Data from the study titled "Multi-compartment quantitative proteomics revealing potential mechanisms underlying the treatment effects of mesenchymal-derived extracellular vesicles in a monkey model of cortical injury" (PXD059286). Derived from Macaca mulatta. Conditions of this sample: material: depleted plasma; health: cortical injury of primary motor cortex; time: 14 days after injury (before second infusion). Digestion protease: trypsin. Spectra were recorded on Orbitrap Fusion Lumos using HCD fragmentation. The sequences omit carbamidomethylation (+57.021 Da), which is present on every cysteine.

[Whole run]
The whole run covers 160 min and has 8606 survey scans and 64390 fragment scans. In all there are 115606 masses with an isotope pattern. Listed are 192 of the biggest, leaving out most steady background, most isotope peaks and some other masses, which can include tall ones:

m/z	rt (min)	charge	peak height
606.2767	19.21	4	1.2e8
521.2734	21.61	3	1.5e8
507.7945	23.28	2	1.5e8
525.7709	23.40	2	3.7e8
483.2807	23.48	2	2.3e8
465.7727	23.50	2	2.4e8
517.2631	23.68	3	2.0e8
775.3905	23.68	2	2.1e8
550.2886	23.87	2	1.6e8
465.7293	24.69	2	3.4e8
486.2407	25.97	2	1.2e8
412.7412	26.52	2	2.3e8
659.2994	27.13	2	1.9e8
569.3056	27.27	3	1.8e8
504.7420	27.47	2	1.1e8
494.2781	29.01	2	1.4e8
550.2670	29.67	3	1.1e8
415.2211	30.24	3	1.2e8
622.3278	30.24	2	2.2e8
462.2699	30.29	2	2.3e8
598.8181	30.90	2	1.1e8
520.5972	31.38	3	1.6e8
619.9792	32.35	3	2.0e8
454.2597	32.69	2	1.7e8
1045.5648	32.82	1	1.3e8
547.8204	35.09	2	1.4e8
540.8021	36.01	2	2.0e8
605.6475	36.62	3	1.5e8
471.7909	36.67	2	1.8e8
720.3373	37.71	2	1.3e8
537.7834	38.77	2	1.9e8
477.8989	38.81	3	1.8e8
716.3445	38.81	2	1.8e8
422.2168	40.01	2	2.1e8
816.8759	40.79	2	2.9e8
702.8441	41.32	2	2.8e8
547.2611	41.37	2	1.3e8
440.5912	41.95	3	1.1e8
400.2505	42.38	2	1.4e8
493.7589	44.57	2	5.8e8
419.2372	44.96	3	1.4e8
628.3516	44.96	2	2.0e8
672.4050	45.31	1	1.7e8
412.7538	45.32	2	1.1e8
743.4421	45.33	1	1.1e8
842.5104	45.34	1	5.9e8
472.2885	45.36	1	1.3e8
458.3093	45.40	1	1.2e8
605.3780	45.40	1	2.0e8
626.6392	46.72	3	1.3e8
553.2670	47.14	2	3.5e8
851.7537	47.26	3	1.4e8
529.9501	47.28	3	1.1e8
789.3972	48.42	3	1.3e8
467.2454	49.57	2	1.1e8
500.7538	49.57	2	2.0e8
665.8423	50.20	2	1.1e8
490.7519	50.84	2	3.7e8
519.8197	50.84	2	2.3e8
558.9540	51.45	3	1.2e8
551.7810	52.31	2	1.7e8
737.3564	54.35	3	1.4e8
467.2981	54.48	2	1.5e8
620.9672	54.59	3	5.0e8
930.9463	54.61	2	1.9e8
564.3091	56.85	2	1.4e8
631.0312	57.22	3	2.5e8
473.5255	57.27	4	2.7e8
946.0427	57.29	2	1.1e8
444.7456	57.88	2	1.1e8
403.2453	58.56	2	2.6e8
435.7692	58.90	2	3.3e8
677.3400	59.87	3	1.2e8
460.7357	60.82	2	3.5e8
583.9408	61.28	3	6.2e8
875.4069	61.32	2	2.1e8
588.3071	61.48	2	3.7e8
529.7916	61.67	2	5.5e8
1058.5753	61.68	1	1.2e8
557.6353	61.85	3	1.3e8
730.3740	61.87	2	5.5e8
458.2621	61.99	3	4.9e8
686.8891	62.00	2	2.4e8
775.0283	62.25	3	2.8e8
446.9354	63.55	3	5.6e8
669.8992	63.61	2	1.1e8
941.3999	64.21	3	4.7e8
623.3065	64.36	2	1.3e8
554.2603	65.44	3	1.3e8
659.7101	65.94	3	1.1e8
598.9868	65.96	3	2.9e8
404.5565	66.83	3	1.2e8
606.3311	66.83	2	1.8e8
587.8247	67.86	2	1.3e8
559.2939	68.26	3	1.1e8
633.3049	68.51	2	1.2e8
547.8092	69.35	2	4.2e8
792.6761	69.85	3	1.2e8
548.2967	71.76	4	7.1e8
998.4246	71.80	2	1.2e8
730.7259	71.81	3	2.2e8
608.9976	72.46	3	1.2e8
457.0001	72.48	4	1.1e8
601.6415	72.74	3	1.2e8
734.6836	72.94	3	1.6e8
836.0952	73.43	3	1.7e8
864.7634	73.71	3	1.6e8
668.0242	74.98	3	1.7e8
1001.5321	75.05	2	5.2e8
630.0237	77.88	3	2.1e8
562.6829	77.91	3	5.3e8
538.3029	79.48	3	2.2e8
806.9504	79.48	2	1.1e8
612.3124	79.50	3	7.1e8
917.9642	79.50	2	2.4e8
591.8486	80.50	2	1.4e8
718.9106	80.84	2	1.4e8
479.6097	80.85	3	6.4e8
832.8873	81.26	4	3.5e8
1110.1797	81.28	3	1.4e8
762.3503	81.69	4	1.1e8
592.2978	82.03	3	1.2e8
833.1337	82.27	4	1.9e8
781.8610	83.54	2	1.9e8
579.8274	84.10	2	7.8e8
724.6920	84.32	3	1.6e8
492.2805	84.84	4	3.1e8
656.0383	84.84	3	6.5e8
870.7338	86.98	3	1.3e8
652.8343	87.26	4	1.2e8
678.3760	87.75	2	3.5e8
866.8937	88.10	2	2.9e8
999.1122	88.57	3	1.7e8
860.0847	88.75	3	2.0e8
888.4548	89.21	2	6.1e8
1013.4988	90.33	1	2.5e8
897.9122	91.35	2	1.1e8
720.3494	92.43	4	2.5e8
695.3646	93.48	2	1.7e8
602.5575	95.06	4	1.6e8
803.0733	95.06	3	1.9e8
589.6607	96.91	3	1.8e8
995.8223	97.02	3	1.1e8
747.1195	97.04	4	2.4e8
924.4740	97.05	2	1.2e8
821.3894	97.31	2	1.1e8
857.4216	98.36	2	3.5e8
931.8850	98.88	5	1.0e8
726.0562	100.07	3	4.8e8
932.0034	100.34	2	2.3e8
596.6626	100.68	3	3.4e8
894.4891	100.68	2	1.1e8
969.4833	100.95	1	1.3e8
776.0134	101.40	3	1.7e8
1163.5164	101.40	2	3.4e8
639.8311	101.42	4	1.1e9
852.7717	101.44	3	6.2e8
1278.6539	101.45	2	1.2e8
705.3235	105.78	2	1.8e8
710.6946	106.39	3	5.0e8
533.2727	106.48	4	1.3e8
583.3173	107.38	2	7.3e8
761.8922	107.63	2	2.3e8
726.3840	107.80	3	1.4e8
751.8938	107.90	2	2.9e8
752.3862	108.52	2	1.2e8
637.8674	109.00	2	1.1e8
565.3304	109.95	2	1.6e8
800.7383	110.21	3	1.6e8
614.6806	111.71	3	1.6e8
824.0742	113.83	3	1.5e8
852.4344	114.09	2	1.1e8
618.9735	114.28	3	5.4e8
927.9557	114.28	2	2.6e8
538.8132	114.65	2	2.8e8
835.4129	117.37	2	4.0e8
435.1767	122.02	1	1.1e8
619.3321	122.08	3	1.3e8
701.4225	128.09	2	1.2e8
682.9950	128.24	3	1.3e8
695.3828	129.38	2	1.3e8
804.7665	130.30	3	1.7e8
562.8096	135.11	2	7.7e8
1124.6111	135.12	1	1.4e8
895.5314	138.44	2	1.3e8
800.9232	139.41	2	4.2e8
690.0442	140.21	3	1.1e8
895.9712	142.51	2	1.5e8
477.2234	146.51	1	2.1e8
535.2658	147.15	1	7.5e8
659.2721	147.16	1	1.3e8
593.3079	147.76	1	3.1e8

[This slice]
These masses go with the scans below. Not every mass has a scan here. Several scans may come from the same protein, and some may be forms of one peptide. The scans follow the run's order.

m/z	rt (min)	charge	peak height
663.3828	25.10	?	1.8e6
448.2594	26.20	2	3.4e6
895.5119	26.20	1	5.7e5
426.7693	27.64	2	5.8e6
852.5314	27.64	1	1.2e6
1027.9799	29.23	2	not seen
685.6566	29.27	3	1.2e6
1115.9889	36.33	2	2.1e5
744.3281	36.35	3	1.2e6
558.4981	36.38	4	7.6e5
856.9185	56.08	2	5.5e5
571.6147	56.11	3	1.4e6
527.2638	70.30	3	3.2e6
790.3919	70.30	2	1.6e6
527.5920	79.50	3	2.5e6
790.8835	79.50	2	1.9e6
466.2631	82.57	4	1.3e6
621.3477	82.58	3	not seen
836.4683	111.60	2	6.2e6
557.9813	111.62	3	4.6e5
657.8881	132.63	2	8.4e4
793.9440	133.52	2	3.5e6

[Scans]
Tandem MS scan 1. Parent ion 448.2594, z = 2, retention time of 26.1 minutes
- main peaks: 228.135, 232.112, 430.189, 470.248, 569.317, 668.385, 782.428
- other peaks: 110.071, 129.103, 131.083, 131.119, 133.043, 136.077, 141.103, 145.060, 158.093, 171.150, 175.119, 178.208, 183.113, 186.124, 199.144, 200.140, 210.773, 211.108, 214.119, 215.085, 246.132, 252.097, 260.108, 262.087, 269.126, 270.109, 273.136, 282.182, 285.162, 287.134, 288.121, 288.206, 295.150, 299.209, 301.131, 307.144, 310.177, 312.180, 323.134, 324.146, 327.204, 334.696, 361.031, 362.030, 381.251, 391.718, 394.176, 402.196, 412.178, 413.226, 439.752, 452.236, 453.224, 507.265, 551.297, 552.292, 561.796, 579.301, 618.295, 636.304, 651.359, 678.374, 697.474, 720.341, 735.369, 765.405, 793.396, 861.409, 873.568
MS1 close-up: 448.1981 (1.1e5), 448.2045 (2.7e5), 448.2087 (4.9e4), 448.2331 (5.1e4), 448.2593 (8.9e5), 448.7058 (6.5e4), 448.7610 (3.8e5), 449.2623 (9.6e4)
Assigned peaks: 110.071 = immonium H | 158.093 = y1-NH3 | 171.150 = VV-CO internal | 175.119 = y1 | 186.124 = NV-CO internal | 199.144 = VV internal | 200.140 = a2 | 211.108 = b2-NH3 | 214.119 = NV internal | 228.135 = b2 | 285.162 = y5^2 | 295.150 = y2-NH3 | 299.209 = a3 | 310.177 = b3-NH3 | 312.180 = y2 | 327.204 = b3 | 334.696 = y6^2 | 391.718 = y7^2 | 413.226 = y3 | 439.752 = precursor-NH3^2 | 452.236 = y4-H2O | 453.224 = y4-NH3 | 470.248 = y4 | 552.292 = y5-NH3 | 569.317 = y5 | 651.359 = y6-NH3 | 668.385 = y6 | 765.405 = y7-NH3 | 782.428 = y7
Candidates, best first:
1) LNVVGTHR: 99%
From: Apolipoprotein B-100 (APOB, F7CEU1)

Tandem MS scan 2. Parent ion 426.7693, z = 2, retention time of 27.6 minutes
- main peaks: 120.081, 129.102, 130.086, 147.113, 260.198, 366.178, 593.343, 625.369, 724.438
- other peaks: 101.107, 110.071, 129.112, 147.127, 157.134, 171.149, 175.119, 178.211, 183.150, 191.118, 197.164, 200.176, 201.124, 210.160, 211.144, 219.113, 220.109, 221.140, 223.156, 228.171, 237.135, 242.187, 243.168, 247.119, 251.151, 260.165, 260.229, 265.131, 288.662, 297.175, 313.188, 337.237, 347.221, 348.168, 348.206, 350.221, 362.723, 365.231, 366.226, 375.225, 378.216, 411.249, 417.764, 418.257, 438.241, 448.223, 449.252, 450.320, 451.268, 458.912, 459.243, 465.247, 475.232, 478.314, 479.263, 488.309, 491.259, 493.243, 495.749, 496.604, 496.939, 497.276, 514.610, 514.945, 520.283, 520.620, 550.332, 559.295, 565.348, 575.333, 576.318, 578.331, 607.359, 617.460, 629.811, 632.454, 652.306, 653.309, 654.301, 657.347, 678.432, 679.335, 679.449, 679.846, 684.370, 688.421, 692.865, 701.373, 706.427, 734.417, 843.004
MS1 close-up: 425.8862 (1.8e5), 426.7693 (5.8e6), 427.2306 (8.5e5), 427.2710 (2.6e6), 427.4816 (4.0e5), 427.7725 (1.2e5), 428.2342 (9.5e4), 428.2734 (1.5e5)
Assigned peaks: 101.107 = a1 | 110.071 = immonium H | 129.102 = y1-H2O | 130.086 = y1-NH3 | 147.113 = y1 | 200.176 = a2 | 210.160 = b2-H2O | 211.144 = b2-NH3 | 223.156 = HL-CO internal | 228.171 = b2 | 237.135 = VH internal | 242.187 = y2-H2O | 243.168 = y2-NH3 | 251.151 = HL internal | 260.198 = y2 | 288.662 = b5-NH3^2 | 297.175 = b5^2 | 313.188 = y5^2 | 337.237 = a3 | 347.221 = b3-H2O | 348.206 = b3-NH3 | 350.221 = VHL internal | 362.723 = y6^2 | 365.231 = b3 | 366.178 = HLD internal | 375.225 = y3 | 417.764 = precursor-H2O^2 | 418.257 = precursor-NH3^2 | 450.320 = a4 | 465.247 = VHLD internal | 478.314 = b4 | 479.263 = HLDI internal | 488.309 = y4 | 565.348 = a5 | 575.333 = b5-H2O | 576.318 = b5-NH3 | 593.343 = b5 | 607.359 = y5-H2O | 625.369 = y5 | 678.432 = a6 | 688.421 = b6-H2O | 706.427 = b6 | 724.438 = y6
Candidates, best first:
1) KVHLDIK: 99%
From: Apolipoprotein B-100 (APOB, F7CEU1)

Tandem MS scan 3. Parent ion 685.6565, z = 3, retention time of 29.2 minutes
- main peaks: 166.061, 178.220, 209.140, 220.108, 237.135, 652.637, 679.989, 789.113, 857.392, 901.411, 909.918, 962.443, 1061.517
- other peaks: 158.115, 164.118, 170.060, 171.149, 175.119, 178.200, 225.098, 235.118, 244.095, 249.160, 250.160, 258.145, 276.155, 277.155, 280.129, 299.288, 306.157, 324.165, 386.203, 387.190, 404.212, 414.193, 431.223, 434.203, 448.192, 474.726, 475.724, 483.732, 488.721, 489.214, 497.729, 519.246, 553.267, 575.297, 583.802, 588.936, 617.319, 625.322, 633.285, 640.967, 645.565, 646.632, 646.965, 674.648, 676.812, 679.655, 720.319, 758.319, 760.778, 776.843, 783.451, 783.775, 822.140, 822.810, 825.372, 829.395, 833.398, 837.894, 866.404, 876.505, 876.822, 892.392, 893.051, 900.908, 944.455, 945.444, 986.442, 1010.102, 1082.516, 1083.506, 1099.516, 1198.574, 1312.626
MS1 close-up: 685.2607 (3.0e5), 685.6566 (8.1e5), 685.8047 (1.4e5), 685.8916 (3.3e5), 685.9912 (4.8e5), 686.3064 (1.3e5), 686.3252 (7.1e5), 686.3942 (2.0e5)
Assigned peaks: 209.140 = a2 | 225.098 = HS internal | 237.135 = b2 | 244.095 = DQ internal | 258.145 = y2-H2O | 276.155 = y2 | 306.157 = b3-H2O | 324.165 = b3 | 386.203 = y3-H2O | 387.190 = y3-NH3 | 404.212 = y3 | 488.721 = b9-H2O^2 | 489.214 = b9-NH3^2 | 497.729 = b9^2 | 519.246 = y4 | 633.285 = y5 | 652.637 = y17^3 | 679.655 = precursor-H2O^3 | 679.989 = precursor-NH3^3 | 720.319 = y6 | 829.395 = a8 | 833.398 = y7 | 837.894 = y14^2 | 857.392 = b8 | 866.404 = y15^2 | 900.908 = y16-H2O^2 | 901.411 = y16-NH3^2 | 909.918 = y16^2 | 962.443 = y8 | 1061.517 = y9 | 1198.574 = y10 | 1312.626 = y11
Candidates, best first:
1) VHSGSFQNHVELSNDQEK: 99%
From: Apolipoprotein B-100 (APOB, F7CEU1)

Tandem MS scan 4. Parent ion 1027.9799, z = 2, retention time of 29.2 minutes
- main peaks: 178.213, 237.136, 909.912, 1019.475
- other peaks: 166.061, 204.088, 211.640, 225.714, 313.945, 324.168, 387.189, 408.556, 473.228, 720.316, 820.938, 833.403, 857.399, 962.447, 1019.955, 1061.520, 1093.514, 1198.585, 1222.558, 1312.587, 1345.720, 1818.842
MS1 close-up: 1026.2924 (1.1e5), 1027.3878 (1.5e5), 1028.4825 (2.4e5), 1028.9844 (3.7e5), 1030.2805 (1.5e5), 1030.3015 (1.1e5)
Same neutral mass as scan 3, in a different charge state and at about the same time. Recurring here: scan 3's b3, b8, y6, y7, y8, y9, y10 and y16^2.
Assigned peaks: 237.136 = b2 | 324.168 = b3 | 387.189 = y3-NH3 | 720.316 = y6 | 833.403 = y7 | 857.399 = b8 | 909.912 = y16^2 | 962.447 = y8 | 1019.475 = precursor-NH3^2 | 1061.520 = y9 | 1093.514 = b10 | 1198.585 = y10 | 1222.558 = b11 | 1312.587 = y11 | 1818.842 = y16
Candidates, best first:
1) VHSGSFQNHVELSNDQEK: 90%
From: Apolipoprotein B-100 (APOB, F7CEU1)

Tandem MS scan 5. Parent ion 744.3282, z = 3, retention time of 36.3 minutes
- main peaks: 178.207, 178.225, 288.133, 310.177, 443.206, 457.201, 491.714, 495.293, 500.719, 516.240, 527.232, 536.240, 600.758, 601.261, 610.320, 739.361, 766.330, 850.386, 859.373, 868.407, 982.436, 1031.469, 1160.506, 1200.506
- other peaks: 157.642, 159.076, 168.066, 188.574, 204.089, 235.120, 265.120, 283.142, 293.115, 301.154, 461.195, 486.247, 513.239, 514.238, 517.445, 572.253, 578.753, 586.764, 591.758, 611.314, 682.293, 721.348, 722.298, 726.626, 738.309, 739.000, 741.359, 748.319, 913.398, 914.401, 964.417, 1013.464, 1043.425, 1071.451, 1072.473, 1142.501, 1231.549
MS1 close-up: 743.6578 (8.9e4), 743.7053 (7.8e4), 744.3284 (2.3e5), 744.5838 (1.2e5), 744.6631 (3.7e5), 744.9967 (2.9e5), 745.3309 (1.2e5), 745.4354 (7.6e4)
Assigned peaks: 159.076 = b2 | 265.120 = EY-CO internal | 288.133 = b3-H2O | 293.115 = EY internal | 310.177 = y2 | 457.201 = b8^2 | 486.247 = a5 | 491.714 = b9-H2O^2 | 495.293 = y4 | 500.719 = b9^2 | 514.238 = b5 | 516.240 = y8^2 | 527.232 = b10-H2O^2 | 536.240 = b10^2 | 572.253 = y9-NH3^2 | 591.758 = b11-H2O^2 | 600.758 = b11^2 | 601.261 = b11^2 13C | 610.320 = y5 | 682.293 = b12^2 | 721.348 = y6-H2O | 739.361 = y6 | 748.319 = b7-H2O | 766.330 = b7 | 850.386 = y7-H2O | 859.373 = y14^2 | 868.407 = y7 | 913.398 = b8 | 914.401 = b8 13C | 1013.464 = y8-H2O | 1031.469 = y8 | 1071.451 = b10 | 1142.501 = y9-H2O | 1160.506 = y9 | 1200.506 = b11 | 1231.549 = y10
Candidates, best first:
1) GTFAHHDFSAEYEEDGKYK: 99%
From: Apolipoprotein B-100 (APOB, F7CEU1)

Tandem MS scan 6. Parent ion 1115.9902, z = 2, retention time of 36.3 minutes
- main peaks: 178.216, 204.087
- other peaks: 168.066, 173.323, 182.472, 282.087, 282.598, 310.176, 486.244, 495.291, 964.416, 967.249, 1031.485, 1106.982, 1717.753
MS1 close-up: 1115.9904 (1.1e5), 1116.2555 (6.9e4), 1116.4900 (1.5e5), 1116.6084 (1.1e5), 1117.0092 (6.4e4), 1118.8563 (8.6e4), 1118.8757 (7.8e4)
The same neutral mass as scan 5, in a different charge state and at about the same time. Recurring here: scan 5's y2, y4 and y8.
Assigned peaks: 310.176 = y2 | 495.291 = y4 | 1031.485 = y8 | 1106.982 = precursor-H2O^2 | 1717.753 = y14
Candidates, best first:
1) GTFAHHDFSAEYEEDGKYK: 60%
2) other: 40%
From: Apolipoprotein B-100 (APOB, F7CEU1), if the peptide is right

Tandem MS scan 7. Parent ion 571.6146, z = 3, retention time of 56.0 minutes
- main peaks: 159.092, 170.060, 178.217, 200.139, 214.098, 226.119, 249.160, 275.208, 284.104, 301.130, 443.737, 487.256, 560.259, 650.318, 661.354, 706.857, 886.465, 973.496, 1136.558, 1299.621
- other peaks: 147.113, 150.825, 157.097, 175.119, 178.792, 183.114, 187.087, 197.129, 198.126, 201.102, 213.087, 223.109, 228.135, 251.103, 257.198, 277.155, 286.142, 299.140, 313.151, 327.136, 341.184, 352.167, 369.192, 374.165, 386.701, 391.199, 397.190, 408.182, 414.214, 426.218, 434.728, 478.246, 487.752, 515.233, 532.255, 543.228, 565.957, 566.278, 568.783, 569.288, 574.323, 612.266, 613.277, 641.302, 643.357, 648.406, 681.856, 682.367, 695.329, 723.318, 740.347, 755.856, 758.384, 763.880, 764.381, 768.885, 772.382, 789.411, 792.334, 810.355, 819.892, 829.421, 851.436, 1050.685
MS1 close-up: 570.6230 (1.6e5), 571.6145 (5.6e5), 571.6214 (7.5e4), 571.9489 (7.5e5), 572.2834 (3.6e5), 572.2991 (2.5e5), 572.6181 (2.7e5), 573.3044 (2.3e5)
Assigned peaks: 147.113 = y1 | 159.092 = immonium W | 200.139 = NI-CO internal | 213.087 = PD internal | 223.109 = YS-CO internal | 226.119 = PQ internal | 228.135 = NI internal | 249.160 = IY-CO internal | 251.103 = YS internal | 257.198 = y2-H2O | 275.208 = y2 | 277.155 = IY internal | 284.104 = b2-NH3 | 299.140 = YY-CO internal | 301.130 = b2 | 313.151 = SPQ internal | 327.136 = YY internal | 341.184 = PDK internal | 386.701 = y7-NH3^2 | 391.199 = NIY internal | 397.190 = b3-NH3 | 414.214 = b3 | 434.728 = y8-H2O^2 | 443.737 = y8^2 | 478.246 = y9-H2O^2 | 487.256 = y9^2 | 568.783 = y10^2 | 569.288 = y10^2 13C | 574.323 = y5 | 612.266 = PQSSPD internal | 650.318 = y11^2 | 661.354 = y6 | 706.857 = y12^2 | 723.318 = b5-NH3 | 740.347 = b5 | 763.880 = y13^2 | 764.381 = y13^2 13C | 772.382 = y7-NH3 | 789.411 = y7 | 810.355 = b6-NH3 | 886.465 = y8 | 973.496 = y9 | 1136.558 = y10 | 1299.621 = y11
Candidates, best first:
1) WNIYYSPQSSPDKK: 99%
From: Apolipoprotein B-100 (APOB, F7CEU1)

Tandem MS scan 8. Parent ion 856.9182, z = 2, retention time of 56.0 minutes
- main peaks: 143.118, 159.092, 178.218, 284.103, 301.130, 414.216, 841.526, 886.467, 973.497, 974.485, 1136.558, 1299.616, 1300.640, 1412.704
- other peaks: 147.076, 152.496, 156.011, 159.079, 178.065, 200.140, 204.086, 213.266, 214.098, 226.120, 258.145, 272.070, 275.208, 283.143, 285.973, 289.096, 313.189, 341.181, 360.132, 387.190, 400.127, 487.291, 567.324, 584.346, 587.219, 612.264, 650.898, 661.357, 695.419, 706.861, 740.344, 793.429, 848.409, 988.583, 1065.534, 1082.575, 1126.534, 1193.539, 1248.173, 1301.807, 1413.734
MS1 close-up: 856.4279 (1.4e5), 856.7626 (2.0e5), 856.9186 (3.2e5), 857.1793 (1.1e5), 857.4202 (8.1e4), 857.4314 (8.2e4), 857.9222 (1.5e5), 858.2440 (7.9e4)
The same neutral mass as scan 7, in a different charge state and at about the same time. Recurring here: scan 7's b5, y2, y6, y8, y9, y10, y11 and y12^2.
Assigned peaks: 159.092 = immonium W | 226.120 = PQ internal | 275.208 = y2 | 284.103 = b2-NH3 | 301.130 = b2 | 341.181 = PDK internal | 414.216 = b3 | 487.291 = y4 | 612.264 = PQSSPD internal | 661.357 = y6 | 706.861 = y12^2 | 740.344 = b5 | 848.409 = precursor-NH3^2 | 886.467 = y8 | 973.497 = y9 | 1136.558 = y10 | 1299.616 = y11 | 1412.704 = y12
Candidates, best first:
1) WNIYYSPQSSPDKK: 99%
From: Apolipoprotein B-100 (APOB, F7CEU1)

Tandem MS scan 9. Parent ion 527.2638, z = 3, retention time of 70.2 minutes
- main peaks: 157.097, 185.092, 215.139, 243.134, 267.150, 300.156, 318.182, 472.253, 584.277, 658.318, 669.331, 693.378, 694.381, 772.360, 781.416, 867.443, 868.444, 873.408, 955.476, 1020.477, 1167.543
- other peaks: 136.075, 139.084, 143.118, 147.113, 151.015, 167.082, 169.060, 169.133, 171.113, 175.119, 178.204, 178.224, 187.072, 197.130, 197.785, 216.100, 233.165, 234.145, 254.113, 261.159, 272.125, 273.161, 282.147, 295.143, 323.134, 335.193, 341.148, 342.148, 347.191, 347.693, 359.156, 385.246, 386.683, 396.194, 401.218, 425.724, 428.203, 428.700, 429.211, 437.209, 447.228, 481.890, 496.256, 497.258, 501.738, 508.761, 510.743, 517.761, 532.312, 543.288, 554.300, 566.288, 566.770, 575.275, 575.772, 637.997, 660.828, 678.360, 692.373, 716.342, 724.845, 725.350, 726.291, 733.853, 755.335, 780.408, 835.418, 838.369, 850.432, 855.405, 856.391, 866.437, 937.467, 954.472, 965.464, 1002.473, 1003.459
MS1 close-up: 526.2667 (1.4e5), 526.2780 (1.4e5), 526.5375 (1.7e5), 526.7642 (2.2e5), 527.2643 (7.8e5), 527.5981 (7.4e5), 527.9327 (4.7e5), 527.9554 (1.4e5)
Assigned peaks: 143.118 = GL-CO internal | 147.113 = y1 | 169.060 = EG-H2O internal | 171.113 = GL internal | 187.072 = EG internal | 215.139 = a2 | 216.100 = TN internal | 233.165 = LF-CO internal | 234.145 = y2 | 243.134 = b2 | 261.159 = LF internal | 267.150 = FF-CO internal | 282.147 = b3-H2O | 295.143 = FF internal | 300.156 = b3 | 318.182 = GLF internal | 335.193 = y3 | 386.683 = y7^2 | 396.194 = FFT internal | 428.203 = y8-H2O^2 | 437.209 = y8^2 | 447.228 = EGLF internal | 472.253 = y4 | 501.738 = y9-H2O^2 | 510.743 = y9^2 | 575.275 = y10-H2O^2 | 575.772 = y10-H2O^2 13C | 584.277 = y10^2 | 658.318 = y6 | 669.331 = y12^2 | 724.845 = y13-H2O^2 | 725.350 = y13-H2O^2 13C | 733.853 = y13^2 | 755.335 = y7-NH3 | 772.360 = y7 | 855.405 = y8-H2O | 873.408 = y8 | 1002.473 = y9-H2O | 1003.459 = y9-NH3 | 1020.477 = y9 | 1167.543 = y10
Candidates, best first:
1) LEGLFFTNGEHTSK: 99%
From: Apolipoprotein B-100 (APOB, F7CEU1)

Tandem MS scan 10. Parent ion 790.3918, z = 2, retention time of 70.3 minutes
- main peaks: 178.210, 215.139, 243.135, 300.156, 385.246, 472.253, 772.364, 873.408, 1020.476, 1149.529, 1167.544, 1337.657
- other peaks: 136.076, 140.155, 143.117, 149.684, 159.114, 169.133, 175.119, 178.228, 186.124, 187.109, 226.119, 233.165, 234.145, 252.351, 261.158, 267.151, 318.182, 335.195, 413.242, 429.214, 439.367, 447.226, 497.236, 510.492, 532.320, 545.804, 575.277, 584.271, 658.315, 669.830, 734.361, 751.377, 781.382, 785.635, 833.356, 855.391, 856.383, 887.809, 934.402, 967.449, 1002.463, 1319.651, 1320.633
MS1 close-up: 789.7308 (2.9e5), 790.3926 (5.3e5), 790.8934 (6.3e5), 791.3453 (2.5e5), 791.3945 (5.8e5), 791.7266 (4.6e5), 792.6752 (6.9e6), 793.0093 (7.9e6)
The same neutral mass as scan 9, at another charge and at about the same time. The peaks in common include that scan's y3, y4, y6, y7, y8, y9, y10 and y10^2.
Assigned peaks: 215.139 = a2 | 234.145 = y2 | 243.135 = b2 | 300.156 = b3 | 318.182 = GLF internal | 335.195 = y3 | 385.246 = a4 | 413.242 = b4 | 447.226 = EGLF internal | 472.253 = y4 | 575.277 = y10-H2O^2 | 584.271 = y10^2 | 658.315 = y6 | 772.364 = y7 | 781.382 = precursor-H2O^2 | 855.391 = y8-H2O | 856.383 = y8-NH3 | 873.408 = y8 | 1002.463 = y9-H2O | 1020.476 = y9 | 1149.529 = y10-H2O | 1167.544 = y10 | 1319.651 = y12-H2O | 1320.633 = y12-NH3 | 1337.657 = y12
Candidates, best first:
1) LEGLFFTNGEHTSK: 99%
From: Apolipoprotein B-100 (APOB, F7CEU1)

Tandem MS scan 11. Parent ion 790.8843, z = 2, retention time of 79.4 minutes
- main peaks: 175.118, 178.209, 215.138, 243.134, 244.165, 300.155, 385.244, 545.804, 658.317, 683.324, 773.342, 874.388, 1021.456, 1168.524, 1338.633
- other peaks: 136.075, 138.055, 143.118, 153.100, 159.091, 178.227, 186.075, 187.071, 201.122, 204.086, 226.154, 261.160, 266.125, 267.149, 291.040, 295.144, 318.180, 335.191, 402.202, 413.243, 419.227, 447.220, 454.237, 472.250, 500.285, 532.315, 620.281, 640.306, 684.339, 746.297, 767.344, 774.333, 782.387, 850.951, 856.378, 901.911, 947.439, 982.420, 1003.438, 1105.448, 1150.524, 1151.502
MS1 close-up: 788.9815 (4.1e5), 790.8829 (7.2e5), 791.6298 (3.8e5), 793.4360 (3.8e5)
Compared with scan 9, the neutral mass is about 0.98 Da heavier. Shared peaks include that scan's b2, b3, y3, y4 and y6. Moved by the same mass: that scan's y7 to 773.342, y8 to 874.388, y9 to 1021.456, y10 to 1168.524.
Assigned peaks: 187.071 = EG internal | 215.138 = a2 | 243.134 = b2 | 261.160 = LF internal | 267.149 = FF-CO internal | 295.144 = FF internal | 300.155 = b3 | 318.180 = GLF internal | 335.191 = y3 | 385.244 = a4 | 413.243 = b4 | 447.220 = EGLF internal | 454.237 = y4-H2O | 472.250 = y4 | 640.306 = y6-H2O | 658.317 = y6 | 773.342 = y7 | 856.378 = y8-H2O | 874.388 = y8 | 1003.438 = y9-H2O | 1021.456 = y9 | 1150.524 = y10-H2O | 1151.502 = y10-NH3 | 1168.524 = y10 | 1338.633 = y12
Candidates, best first:
1) LEGLFFTN[+0.9840]GEHTSK: 99%
From: Apolipoprotein B-100 (APOB, F7CEU1)

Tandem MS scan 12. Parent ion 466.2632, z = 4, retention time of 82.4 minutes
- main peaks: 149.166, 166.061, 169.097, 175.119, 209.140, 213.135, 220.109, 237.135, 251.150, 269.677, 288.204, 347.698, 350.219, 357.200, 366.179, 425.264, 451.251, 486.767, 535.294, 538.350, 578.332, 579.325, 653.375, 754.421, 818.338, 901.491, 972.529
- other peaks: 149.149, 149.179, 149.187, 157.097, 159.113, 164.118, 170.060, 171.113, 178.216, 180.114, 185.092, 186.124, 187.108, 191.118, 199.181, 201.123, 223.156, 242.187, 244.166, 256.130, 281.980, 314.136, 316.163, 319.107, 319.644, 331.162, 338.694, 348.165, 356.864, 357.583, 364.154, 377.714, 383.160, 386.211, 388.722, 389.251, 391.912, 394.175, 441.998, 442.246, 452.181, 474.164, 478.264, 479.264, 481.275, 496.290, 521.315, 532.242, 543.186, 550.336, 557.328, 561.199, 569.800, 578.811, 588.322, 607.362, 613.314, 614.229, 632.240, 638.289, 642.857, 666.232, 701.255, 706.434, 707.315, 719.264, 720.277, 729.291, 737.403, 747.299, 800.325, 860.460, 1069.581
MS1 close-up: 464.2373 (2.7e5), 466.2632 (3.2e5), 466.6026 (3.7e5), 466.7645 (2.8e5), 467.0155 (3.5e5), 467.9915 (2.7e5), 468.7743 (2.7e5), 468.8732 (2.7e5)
Assigned peaks: 157.097 = SP-CO internal | 169.097 = PA internal | 175.119 = y1 | 185.092 = SP internal | 209.140 = a2 | 213.135 = y3^2 | 223.156 = HL-CO internal | 237.135 = b2 | 242.187 = IK internal | 251.150 = HL internal | 256.130 = SPA internal | 269.677 = y4^2 | 288.204 = y2 | 350.219 = b3 | 357.200 = y9^3 | 366.179 = HLD internal | 377.714 = y6^2 | 386.211 = y10^3 | 388.722 = b7-NH3^2 | 425.264 = y3 | 442.246 = y7-H2O^2 | 451.251 = y7^2 | 479.264 = HLDI internal | 481.275 = b9^2 | 486.767 = y8^2 | 532.242 = PAFTD internal | 535.294 = y9^2 | 538.350 = y4 | 550.336 = a5 | 569.800 = y10-H2O^2 | 578.332 = b5 | 578.811 = y10^2 | 588.322 = y15^3 | 642.857 = y11^2 | 653.375 = y5 | 754.421 = y6 | 901.491 = y7 | 972.529 = y8 | 1069.581 = y9
Candidates, best first:
1) VHLDIKSPAFTDLHLR: 99%
From: Apolipoprotein B-100 (APOB, F7CEU1)

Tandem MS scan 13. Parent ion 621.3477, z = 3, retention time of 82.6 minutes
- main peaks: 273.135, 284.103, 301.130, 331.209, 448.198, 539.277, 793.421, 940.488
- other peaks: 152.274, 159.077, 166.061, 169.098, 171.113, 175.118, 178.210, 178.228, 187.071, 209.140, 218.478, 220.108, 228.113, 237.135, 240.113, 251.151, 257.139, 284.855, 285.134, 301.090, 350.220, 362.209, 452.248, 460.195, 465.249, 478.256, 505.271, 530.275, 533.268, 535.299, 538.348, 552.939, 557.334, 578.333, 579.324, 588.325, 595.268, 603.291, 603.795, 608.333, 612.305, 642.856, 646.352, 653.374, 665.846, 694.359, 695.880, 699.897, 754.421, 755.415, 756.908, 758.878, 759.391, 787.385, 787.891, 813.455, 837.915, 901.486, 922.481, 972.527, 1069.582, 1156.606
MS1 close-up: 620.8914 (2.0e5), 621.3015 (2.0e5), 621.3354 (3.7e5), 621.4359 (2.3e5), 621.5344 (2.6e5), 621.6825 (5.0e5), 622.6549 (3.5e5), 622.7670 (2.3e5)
The same neutral mass as scan 12, at another charge and at about the same time. Shared peaks include that scan's y5, y6, y7, y8, y9, y9^2, y11^2 and y15^3.
Assigned peaks: 175.118 = y1 | 209.140 = a2 | 237.135 = b2 | 350.220 = b3 | 465.249 = b4 | 478.256 = y8-NH3^2 | 535.299 = y9^2 | 538.348 = y4 | 578.333 = b5 | 588.325 = y15^3 | 642.856 = y11^2 | 653.374 = y5 | 754.421 = y6 | 756.908 = y13^2 | 813.455 = y14^2 | 901.486 = y7 | 972.527 = y8 | 1069.582 = y9 | 1156.606 = y10
Candidates, best first:
1) VHLDIKSPAFTDLHLR: 99%
From: Apolipoprotein B-100 (APOB, F7CEU1)

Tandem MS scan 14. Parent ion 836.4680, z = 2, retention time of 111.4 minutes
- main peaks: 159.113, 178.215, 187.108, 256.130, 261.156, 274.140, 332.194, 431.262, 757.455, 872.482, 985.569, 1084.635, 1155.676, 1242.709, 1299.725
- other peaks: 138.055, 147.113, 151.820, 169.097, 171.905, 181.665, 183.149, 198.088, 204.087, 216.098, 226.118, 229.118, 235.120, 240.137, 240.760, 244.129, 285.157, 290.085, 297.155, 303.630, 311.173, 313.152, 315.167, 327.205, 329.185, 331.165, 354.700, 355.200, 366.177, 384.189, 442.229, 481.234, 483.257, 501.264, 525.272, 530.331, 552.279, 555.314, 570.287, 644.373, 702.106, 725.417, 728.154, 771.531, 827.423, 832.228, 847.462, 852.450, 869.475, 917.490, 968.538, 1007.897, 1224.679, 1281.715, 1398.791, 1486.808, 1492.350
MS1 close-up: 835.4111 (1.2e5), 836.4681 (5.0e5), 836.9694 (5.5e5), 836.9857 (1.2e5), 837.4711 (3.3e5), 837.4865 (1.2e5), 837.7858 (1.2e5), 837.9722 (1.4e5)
Assigned peaks: 147.113 = y1 | 159.113 = a2 | 169.097 = b2-H2O | 187.108 = b2 | 198.088 = GSA-H2O internal | 216.098 = GSA internal | 229.118 = LD internal | 244.129 = y2-NH3 | 256.130 = b3-H2O | 261.156 = y2 | 274.140 = b3 | 285.157 = VAN internal | 315.167 = y3-NH3 | 327.205 = LNV internal | 332.194 = y3 | 355.200 = b4-H2O | 431.262 = y4 | 442.229 = DLNV internal | 530.331 = y5 | 570.287 = b7-H2O | 644.373 = y6 | 757.455 = y7 | 872.482 = y8 | 968.538 = y9-NH3 | 985.569 = y9 | 1084.635 = y10 | 1155.676 = y11 | 1242.709 = y12 | 1281.715 = y13-H2O | 1299.725 = y13 | 1398.791 = y14
Candidates, best first:
1) SVSVGSAVLDLNVVANK: 99%
From: Apolipoprotein B-100 (APOB, F7CEU1)

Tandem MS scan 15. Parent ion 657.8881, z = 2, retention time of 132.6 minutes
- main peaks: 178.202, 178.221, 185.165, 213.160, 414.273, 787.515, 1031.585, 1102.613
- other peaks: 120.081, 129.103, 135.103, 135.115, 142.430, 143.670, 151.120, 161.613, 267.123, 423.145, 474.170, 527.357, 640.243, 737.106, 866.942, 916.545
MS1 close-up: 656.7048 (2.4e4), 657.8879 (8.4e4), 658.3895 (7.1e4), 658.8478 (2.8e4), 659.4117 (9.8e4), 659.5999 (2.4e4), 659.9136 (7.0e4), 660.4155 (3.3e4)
Assigned peaks: 120.081 = immonium F | 129.103 = y1-H2O | 185.165 = a2 | 213.160 = b2 | 414.273 = y4 | 527.357 = y5 | 787.515 = y7 | 916.545 = y8 | 1031.585 = y9 | 1102.613 = y10
Candidates, best first:
1) VLADEFIIPGLK: 99%
From: Apolipoprotein B-100 (APOB, F7CEU1)

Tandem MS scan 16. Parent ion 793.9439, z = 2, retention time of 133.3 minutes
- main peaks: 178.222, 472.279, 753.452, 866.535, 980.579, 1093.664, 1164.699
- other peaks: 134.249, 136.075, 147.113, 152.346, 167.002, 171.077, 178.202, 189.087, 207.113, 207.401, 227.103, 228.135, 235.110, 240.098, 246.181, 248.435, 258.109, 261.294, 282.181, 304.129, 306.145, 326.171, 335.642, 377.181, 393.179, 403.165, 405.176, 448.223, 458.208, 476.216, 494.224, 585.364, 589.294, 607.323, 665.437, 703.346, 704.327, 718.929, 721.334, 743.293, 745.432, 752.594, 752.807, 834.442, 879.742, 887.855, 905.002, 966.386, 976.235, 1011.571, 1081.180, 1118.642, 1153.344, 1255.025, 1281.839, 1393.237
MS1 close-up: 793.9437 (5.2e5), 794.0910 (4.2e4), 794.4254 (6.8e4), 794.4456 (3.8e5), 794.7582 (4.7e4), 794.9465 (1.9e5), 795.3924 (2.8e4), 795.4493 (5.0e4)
Assigned peaks: 147.113 = y1 | 171.077 = b2-H2O | 189.087 = b2 | 207.113 = SF-CO internal | 227.103 = PE internal | 228.135 = LN internal | 235.110 = SF internal | 246.181 = y2 | 258.109 = b3-H2O | 282.181 = LPA internal | 306.145 = SFA internal | 326.171 = PEV internal | 393.179 = SSFA internal | 405.176 = b4-H2O | 472.279 = y4 | 476.216 = b5-H2O | 494.224 = b5 | 585.364 = y5 | 589.294 = b6-H2O | 703.346 = b7-H2O | 704.327 = b7-NH3 | 753.452 = y7 | 834.442 = b8 | 866.535 = y8 | 980.579 = y9 | 1093.664 = y10 | 1164.699 = y11
Candidates, best first:
1) TSSFALNLPALPEVK: 99%
From: Apolipoprotein B-100 (APOB, F7CEU1)

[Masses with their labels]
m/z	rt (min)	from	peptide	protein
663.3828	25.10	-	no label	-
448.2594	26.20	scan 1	LNVVGTHR	APOB
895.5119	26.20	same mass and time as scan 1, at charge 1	LNVVGTHR	APOB
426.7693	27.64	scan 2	KVHLDIK	APOB
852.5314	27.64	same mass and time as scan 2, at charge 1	KVHLDIK	APOB
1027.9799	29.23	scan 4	VHSGSFQNHVELSNDQEK	APOB
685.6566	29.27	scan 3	VHSGSFQNHVELSNDQEK	APOB
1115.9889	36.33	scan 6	GTFAHHDFSAEYEEDGKYK (uncertain)	APOB, if the peptide is right
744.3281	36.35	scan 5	GTFAHHDFSAEYEEDGKYK	APOB
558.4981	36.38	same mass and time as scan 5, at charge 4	GTFAHHDFSAEYEEDGKYK	APOB
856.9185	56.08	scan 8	WNIYYSPQSSPDKK	APOB
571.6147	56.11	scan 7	WNIYYSPQSSPDKK	APOB
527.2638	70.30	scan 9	LEGLFFTNGEHTSK	APOB
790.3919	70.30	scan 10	LEGLFFTNGEHTSK	APOB
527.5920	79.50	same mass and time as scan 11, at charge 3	LEGLFFTN[+0.9840]GEHTSK	APOB
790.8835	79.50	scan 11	LEGLFFTN[+0.9840]GEHTSK	APOB
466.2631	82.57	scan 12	VHLDIKSPAFTDLHLR	APOB
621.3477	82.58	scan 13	VHLDIKSPAFTDLHLR	APOB
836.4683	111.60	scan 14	SVSVGSAVLDLNVVANK	APOB
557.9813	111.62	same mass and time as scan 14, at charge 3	SVSVGSAVLDLNVVANK	APOB
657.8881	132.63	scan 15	VLADEFIIPGLK	APOB
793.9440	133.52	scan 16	TSSFALNLPALPEVK	APOB

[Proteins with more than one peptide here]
- Scans 1, 2, 3, 4, 5, 7, 8, 9, 10, 11, 12, 13, 14, 15 and 16: 10 peptides of Apolipoprotein B-100 (APOB, F7CEU1). These scans cover residues 3569-3582, 3635-3652, 3721-3732, 3772-3786, 3826-3842, 3924-3931, 3943-3961, 3969-3985 and 4014-4027 of its 4555 residues. Scan 6 may belong here too.